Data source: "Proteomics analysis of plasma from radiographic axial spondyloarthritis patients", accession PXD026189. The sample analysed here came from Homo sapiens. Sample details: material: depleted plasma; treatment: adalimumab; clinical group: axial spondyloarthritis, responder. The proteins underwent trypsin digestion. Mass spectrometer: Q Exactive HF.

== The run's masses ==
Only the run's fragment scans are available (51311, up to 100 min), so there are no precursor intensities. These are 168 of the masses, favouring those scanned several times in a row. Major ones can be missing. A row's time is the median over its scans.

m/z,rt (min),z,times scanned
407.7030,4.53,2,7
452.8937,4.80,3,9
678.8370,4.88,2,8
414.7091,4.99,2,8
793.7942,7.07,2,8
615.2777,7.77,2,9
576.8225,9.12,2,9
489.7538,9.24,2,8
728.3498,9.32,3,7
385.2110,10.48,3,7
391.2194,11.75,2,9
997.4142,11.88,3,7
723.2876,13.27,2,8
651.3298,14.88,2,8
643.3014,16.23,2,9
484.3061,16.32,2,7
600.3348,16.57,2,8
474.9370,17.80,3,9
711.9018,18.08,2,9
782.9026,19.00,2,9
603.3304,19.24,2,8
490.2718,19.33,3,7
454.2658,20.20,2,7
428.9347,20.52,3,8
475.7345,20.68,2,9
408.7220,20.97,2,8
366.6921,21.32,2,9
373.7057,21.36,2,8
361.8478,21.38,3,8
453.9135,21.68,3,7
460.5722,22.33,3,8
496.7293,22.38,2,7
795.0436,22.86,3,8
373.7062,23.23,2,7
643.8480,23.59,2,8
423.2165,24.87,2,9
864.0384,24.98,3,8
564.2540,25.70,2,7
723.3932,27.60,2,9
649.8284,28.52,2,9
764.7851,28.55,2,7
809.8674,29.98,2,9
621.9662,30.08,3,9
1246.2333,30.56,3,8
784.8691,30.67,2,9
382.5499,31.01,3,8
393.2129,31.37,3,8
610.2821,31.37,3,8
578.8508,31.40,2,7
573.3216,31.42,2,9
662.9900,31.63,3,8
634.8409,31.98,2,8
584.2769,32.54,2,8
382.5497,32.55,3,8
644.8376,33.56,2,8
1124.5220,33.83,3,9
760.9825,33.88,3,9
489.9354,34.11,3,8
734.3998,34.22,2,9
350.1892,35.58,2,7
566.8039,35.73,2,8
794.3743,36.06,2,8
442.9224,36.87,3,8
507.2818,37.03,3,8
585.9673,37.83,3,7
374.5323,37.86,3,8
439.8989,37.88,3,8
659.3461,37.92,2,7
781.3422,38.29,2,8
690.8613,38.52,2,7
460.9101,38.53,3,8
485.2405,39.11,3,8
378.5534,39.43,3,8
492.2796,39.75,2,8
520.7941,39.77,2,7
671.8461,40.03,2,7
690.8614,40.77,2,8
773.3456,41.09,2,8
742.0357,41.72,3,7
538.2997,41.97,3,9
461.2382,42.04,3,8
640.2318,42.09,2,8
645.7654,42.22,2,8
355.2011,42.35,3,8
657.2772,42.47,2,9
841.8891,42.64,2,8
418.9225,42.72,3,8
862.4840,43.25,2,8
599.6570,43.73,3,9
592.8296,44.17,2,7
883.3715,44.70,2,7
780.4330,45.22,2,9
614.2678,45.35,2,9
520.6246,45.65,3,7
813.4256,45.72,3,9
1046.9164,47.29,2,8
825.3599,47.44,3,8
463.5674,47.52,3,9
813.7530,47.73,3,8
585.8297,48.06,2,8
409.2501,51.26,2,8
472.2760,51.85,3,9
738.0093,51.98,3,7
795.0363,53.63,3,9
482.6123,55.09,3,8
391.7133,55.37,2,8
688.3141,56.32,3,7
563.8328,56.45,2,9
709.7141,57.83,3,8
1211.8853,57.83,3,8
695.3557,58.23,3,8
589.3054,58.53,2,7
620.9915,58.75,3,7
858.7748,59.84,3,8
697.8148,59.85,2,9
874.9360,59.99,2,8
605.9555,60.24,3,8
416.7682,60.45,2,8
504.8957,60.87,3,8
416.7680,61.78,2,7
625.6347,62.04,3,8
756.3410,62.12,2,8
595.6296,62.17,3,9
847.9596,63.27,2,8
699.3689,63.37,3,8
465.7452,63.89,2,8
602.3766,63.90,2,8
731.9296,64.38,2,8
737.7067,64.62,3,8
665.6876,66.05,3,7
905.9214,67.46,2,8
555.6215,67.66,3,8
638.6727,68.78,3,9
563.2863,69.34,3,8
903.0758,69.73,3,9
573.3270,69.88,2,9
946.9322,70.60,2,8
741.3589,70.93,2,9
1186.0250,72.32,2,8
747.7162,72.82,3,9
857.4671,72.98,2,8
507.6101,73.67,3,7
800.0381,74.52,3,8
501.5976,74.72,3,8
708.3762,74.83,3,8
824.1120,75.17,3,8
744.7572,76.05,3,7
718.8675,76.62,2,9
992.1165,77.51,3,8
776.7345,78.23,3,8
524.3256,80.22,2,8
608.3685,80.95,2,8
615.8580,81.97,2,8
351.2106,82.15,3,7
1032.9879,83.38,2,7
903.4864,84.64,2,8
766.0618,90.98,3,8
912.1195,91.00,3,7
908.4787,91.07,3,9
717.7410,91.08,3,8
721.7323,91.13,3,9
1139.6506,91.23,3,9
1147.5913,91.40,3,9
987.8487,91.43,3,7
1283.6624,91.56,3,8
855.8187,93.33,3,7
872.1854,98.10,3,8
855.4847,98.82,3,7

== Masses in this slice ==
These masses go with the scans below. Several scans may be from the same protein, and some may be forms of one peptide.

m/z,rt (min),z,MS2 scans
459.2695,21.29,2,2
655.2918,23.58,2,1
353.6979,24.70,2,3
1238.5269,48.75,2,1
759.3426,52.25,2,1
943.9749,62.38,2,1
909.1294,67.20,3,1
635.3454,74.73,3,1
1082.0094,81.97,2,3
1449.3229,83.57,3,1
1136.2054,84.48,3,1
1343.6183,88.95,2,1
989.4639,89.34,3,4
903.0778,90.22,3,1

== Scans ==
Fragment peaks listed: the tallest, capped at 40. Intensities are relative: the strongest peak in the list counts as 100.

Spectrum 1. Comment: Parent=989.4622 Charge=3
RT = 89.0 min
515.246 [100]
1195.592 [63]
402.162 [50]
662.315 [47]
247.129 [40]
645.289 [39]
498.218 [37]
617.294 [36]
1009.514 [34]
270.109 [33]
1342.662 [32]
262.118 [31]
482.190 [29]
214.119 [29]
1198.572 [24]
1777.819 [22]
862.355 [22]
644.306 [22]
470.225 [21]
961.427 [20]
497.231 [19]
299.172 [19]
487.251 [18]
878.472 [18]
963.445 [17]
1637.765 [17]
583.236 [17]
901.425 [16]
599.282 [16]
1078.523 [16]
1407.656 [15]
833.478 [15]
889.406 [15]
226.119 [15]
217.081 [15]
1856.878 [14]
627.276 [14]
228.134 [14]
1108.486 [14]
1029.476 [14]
Call: no reliable match

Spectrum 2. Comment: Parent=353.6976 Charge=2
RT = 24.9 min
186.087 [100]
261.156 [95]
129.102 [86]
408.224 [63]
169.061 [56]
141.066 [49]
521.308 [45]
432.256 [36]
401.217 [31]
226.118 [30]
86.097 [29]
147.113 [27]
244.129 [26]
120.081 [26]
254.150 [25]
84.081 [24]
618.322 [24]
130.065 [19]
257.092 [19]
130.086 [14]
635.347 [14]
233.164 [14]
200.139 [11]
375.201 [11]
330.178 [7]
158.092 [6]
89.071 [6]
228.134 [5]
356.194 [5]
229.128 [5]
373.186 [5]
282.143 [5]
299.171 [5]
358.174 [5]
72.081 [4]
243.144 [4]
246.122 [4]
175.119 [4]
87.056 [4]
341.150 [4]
Call: NAIGGKF
Conf.: 60%
Explained peaks: imm K-NH3 84.081; imm L/I 86.097; a1 87.056; imm F 120.081; a2 158.092; b2-NH3 169.061; b2 186.087; int. IGG 228.134; int. GGK 243.144; y5^2 261.156; b3-NH3 282.143; b3 299.171; b4 356.194; y4 408.224; y5 521.308

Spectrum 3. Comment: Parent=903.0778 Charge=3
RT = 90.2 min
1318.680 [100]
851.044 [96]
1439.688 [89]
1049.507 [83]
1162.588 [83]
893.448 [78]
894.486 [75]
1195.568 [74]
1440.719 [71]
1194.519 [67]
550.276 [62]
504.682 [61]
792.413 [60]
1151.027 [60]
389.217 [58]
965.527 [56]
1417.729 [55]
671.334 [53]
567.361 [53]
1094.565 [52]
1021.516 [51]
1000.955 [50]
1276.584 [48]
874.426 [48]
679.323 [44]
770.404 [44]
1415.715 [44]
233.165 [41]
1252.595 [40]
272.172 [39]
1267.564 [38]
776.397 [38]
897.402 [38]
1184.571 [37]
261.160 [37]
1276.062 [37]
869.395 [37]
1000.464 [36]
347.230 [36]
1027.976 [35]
Call: GVYSSDVFDIFPGTYQTLEMFPR with a potassium ion in place of a proton (+37.956 Da); the site is not settled
Conf.: 90%
Explained peaks: y2 272.172; y4 550.276; y5 679.323; y6 792.413; y21^3 851.044; y7 893.448; parent-NH3^3 897.402; y16^2 1000.464; y8 1021.516; y19^2 1151.027; y9 1184.571; y20^2 1194.519; y21-NH3^2 1267.564; y21^2 1276.062; y12 1439.688

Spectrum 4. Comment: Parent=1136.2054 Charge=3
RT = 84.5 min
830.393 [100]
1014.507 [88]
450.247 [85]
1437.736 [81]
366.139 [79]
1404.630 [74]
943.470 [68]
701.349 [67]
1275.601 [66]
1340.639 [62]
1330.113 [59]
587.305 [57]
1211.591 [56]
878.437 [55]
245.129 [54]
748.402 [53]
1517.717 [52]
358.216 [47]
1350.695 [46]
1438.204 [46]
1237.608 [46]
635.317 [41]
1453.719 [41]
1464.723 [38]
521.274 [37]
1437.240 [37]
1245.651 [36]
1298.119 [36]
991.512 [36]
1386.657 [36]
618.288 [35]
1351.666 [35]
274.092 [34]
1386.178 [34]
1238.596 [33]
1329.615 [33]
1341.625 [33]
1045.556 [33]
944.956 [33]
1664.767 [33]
Call: FPLYNLGFGNNLNYNFLENM(ox)ALENHGFAR as its M+1 isotope
Conf.: 60%
Next best: FPLYNLGFGNN(deam)LNYNFLENM(ox)ALENHGFAR [15%]; FPLYNLGFGN(deam)NLNYNFLENM(ox)ALENHGFAR [5%]
Explained peaks under the best match: b2 245.129; b3 358.216; y4 450.247; b4 521.274; y5 587.305; b5-NH3 618.288; b5 635.317; y6 701.349; b6 748.402; y7 830.393; y8 943.470; b9-H2O 991.512; y9 1014.507; y11-CH4SO 1211.591; b11 1237.608; y11 1275.601; y23^2 1329.615; y23^2 isotope 1330.113; y12-CH4SO 1340.639; b12 1350.695; y24^2 1386.178; y12 1404.630; y13-CH4SO 1453.719; b13 1464.723; y13 1517.717; y14 1664.767

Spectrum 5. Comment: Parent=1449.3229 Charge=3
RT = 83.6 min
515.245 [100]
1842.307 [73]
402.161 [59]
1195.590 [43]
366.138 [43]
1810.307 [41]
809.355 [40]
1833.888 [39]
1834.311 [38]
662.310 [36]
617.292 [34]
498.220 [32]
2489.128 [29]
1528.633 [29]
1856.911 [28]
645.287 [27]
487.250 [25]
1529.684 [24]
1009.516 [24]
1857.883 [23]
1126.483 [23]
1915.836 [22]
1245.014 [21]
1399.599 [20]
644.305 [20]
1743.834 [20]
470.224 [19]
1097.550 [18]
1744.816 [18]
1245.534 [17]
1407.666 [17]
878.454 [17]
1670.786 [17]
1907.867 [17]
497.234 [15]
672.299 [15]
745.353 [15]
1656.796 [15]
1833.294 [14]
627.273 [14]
Call: DTANLFPQTSLTLHMWPDTEGTFNVEC(cam)LTTDHYTGGM(ox)K as its M+1 isotope
Conf.: 60%
Explained peaks: b4 402.161; a5 487.250; b5-H2O 497.234; b5-NH3 498.220; b5 515.245; b6-H2O 644.305; b6-NH3 645.287; b6 662.310; y6 672.299; y7 809.355; y10 1126.483; y22^2 1245.014; y12 1399.599; y13 1528.633; y32-H2O^2 1833.294; y32^2 1842.307; b16 1856.911; y33^2 1915.836

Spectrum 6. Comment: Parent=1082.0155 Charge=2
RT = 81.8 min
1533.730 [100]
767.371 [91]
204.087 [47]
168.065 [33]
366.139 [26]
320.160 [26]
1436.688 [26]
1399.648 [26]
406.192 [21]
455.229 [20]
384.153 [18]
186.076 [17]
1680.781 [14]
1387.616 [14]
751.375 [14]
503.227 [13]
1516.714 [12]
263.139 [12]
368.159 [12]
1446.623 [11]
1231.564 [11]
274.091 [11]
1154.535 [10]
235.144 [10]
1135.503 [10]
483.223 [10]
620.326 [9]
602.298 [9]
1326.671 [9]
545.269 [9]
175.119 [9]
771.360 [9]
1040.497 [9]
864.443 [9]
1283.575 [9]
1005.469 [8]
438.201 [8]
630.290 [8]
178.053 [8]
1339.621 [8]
Call: VYGYFPPNGQSWFTISGDK
Conf.: 99%
Explained peaks: a2 235.144; b2 263.139; b3 320.160; int. GYF 368.159; int. YGY 384.153; y4 406.192; a4 455.229; b4 483.223; a5 602.298; y6 620.326; b5 630.290; y14^2 767.371; y9 1040.497; y12 1339.621; y13 1436.688; y14-NH3 1516.714; y14 1533.730; y15 1680.781

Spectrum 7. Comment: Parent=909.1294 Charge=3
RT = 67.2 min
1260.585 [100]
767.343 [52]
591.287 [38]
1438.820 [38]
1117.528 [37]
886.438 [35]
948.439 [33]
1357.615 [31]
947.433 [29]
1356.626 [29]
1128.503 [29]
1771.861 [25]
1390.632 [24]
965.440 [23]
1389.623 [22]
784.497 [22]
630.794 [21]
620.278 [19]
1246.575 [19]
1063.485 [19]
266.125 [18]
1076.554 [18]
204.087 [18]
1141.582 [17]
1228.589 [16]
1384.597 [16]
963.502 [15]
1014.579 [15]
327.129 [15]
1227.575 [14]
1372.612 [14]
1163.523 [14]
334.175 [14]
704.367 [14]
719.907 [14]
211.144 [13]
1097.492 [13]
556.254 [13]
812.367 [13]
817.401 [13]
Call: ADGTVNQ(deam)IEGEATPVN(deam)LTEPAKLEVK
Conf.: 30%
Next best: ADGTVN(deam)QIEGEATPVN(deam)LTEPAKLEVK [30%]
Explained peaks under the best match: b4-H2O 327.129; y13^2 719.907; y7 784.497; y18^2 963.502; y9 1014.579; y21^2 1141.582; a14 1356.626; b14 1384.597; y13 1438.820

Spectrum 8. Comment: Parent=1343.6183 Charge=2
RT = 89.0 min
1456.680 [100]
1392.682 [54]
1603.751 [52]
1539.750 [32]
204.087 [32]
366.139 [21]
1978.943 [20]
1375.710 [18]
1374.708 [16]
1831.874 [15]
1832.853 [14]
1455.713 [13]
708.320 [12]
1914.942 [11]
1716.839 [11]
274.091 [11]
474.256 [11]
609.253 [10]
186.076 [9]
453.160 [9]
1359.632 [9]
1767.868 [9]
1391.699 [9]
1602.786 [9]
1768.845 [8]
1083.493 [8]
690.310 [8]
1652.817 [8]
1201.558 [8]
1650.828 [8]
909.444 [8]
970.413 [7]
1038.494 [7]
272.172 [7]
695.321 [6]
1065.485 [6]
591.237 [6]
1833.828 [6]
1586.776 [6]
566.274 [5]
Call: GVYSSDVFDIFPGTYQ(deam)TLEM(ox)FPR
Conf.: 98%
Explained peaks: y2 272.172; int. YSSD 453.160; y4 566.274; b6-H2O 591.237; b6 609.253; b7-H2O 690.310; y5 695.321; b7 708.320; y7 909.444; b9 970.413; y8 1038.494; b10-H2O 1065.485; b10 1083.493; y9 1201.558; y11 1359.632; y12-CH4SO 1392.682; y12 1456.680; y13-CH4SO 1539.750; y13 1603.751; y14 1716.839; y15-CH4SO 1767.868; y15 1831.874; y16-CH4SO 1914.942; y16 1978.943

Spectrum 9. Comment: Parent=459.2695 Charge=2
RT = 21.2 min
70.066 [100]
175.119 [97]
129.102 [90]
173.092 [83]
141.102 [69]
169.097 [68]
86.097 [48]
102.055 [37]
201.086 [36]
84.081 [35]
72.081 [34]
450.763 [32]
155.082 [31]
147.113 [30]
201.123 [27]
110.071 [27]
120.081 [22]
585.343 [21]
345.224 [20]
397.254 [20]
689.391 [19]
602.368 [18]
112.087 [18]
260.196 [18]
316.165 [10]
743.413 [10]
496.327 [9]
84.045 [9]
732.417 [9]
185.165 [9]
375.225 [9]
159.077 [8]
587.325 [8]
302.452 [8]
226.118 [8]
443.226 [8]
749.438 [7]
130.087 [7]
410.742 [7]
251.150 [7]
Call: PAFSAIRR
Conf.: 95%
Explained peaks: imm P 70.066; imm L/I 86.097; imm R-NH3 112.087; imm F 120.081; a2 141.102; int. SA 159.077; b2 169.097; y1 175.119; b3 316.165; y6^2 375.225; y7^2 410.742; y5-NH3 585.343; b6 587.325; y5 602.368; y6-NH3 732.417; b7 743.413; y6 749.438

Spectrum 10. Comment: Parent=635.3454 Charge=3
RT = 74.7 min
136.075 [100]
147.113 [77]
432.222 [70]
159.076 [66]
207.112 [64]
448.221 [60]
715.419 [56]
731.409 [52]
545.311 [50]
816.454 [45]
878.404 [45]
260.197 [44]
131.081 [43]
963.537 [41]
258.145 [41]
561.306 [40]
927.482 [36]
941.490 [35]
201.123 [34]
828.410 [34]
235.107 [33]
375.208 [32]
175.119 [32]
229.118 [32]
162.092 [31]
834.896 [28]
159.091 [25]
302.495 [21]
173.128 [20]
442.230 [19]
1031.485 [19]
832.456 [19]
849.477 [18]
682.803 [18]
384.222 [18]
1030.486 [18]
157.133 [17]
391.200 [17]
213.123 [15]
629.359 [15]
Call: SAVEPTKDIFTGLIGPMK
Conf.: 99%
Explained peaks: a2 131.081; y1 147.113; b2 159.076; b3 258.145; y3 375.208; y4 432.222; int. PTKD 442.230; y5 545.311; y7 715.419; y8 816.454; b8 828.410; b9 941.490; y9 963.537

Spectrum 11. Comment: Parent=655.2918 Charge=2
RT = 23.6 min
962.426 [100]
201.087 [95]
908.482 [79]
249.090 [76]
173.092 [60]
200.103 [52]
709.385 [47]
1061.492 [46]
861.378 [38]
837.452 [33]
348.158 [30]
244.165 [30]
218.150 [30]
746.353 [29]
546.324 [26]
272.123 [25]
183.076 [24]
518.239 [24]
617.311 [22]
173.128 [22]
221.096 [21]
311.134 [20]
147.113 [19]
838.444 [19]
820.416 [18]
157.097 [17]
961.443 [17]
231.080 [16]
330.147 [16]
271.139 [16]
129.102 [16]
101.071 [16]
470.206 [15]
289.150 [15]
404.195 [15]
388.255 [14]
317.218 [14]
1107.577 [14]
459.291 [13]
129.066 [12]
Call: M(ox)TVTDQ(deam)VNC(cam)PK
Conf.: 99%
Explained peaks: y1-H2O 129.102; y1 147.113; a2 221.096; b2-H2O 231.080; y2 244.165; b2 249.090; b3-H2O 330.147; b3 348.158; y3 404.195; y4 518.239; y5 617.311; y6 746.353; y7 861.378; y8 962.426; y9 1061.492

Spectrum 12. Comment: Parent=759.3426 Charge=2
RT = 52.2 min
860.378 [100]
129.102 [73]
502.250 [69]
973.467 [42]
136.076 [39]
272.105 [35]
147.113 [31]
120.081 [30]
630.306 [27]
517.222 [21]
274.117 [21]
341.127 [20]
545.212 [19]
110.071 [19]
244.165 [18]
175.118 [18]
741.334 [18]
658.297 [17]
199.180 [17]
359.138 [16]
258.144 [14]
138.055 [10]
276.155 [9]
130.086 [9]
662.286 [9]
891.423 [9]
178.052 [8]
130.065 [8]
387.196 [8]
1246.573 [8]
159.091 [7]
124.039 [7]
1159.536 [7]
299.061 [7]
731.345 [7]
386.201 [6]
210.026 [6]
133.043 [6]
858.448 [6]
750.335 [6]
Call: C(pyrocam)KSWITPC(cam)PEEK
Conf.: 75%
Explained peaks: y1-H2O 129.102; y1-NH3 130.086; imm C(cam) 133.043; y1 147.113; imm W 159.091; y2-H2O 258.144; b2 272.105; int. SW 274.117; y2 276.155; b3-H2O 341.127; b3 359.138; y4 502.250; a4 517.222; b4 545.212; a5 630.306; b5 658.297; y5 662.286; b6-H2O 741.334; parent-H2O^2 750.335; y7 860.378; y8 973.467; y9 1159.536; y10 1246.573

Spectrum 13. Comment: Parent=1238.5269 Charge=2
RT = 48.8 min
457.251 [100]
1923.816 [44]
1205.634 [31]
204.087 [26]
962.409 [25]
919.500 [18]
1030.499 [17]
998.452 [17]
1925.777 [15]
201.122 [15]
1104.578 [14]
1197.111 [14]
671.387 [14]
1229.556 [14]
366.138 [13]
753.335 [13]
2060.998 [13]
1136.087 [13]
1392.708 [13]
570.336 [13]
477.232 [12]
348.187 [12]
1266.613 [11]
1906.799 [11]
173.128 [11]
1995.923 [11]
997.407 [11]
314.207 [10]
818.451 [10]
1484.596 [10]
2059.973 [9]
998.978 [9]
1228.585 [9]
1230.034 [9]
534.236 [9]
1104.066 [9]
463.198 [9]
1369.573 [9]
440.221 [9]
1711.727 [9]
Call: MFTTAPDQVDKEDEDFQ(deam)ESNK as its M+1 isotope
Conf.: 90%
Explained peaks: y3 348.187; b4-H2O 463.198; y4 477.232; b5-H2O 534.236; y6 753.335; y16^2 962.409; y8 997.407; y11 1369.573; y12 1484.596; y14 1711.727; y16-NH3 1906.799; y16 1923.816

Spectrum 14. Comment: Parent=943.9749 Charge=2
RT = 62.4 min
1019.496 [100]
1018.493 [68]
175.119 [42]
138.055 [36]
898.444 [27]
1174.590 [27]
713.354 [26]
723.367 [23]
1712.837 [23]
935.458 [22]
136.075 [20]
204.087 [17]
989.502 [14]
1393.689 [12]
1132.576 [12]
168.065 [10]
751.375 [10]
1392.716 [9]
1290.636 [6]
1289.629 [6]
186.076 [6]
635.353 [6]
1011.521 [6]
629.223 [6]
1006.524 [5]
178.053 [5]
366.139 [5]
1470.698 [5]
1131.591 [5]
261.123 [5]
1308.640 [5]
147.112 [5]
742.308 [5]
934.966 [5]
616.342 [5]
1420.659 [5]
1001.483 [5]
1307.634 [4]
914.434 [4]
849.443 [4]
Call: ALQERDYIFGNYIER
Conf.: 99%
Explained peaks: imm Y 136.075; y1 175.119; b6 713.354; y11^2 723.367; y6 751.375; y7 898.444; parent-H2O^2 934.966; parent-NH3^2 935.458; b8 989.502; y8 1011.521; y9 1174.590; y10 1289.629; b11-NH3 1290.636; b11 1307.634; b11 isotope 1308.640; b12 1470.698; b14 1712.837

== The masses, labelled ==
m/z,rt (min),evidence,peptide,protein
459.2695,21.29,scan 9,PAFSAIRR,C1QA
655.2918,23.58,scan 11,M(ox)TVTDQ(deam)VNC(cam)PK,APOD
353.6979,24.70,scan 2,NAIGGKF (uncertain),"ITIH3, if the peptide is right"
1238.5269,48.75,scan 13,MFTTAPDQVDKEDEDFQ(deam)ESNK as its M+1 isotope,CP
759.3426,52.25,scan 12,C(pyrocam)KSWITPC(cam)PEEK (uncertain),"GPLD1, if the peptide is right"
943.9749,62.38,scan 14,ALQERDYIFGNYIER,ITIH3
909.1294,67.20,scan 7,ADGTVNQ(deam)IEGEATPVN(deam)LTEPAKLEVK (only a guess),"APOD, if the peptide is right"
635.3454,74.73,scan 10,SAVEPTKDIFTGLIGPMK,CP
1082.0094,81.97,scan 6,VYGYFPPNGQSWFTISGDK,GPLD1
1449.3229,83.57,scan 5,DTANLFPQTSLTLHMWPDTEGTFNVEC(cam)LTTDHYTGGM(ox)K as its M+1 isotope (uncertain),"CP, if the peptide is right"
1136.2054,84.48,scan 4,FPLYNLGFGNNLNYNFLENM(ox)ALENHGFAR as its M+1 isotope (uncertain),"ITIH3, if the peptide is right"
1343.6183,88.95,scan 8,GVYSSDVFDIFPGTYQ(deam)TLEM(ox)FPR,CP
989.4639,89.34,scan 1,not assigned,-
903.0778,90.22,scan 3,"GVYSSDVFDIFPGTYQTLEMFPR, carrying a potassium ion in place of a proton (+37.956 Da) at an undetermined site",CP

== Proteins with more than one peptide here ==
- Scans 3, 8, 10 and 13: 3 peptides of Ceruloplasmin (CP, P00450). These scans cover residues 541-558, 599-619 and 1009-1031 of its 1065 residues. Scan 5 may belong here too.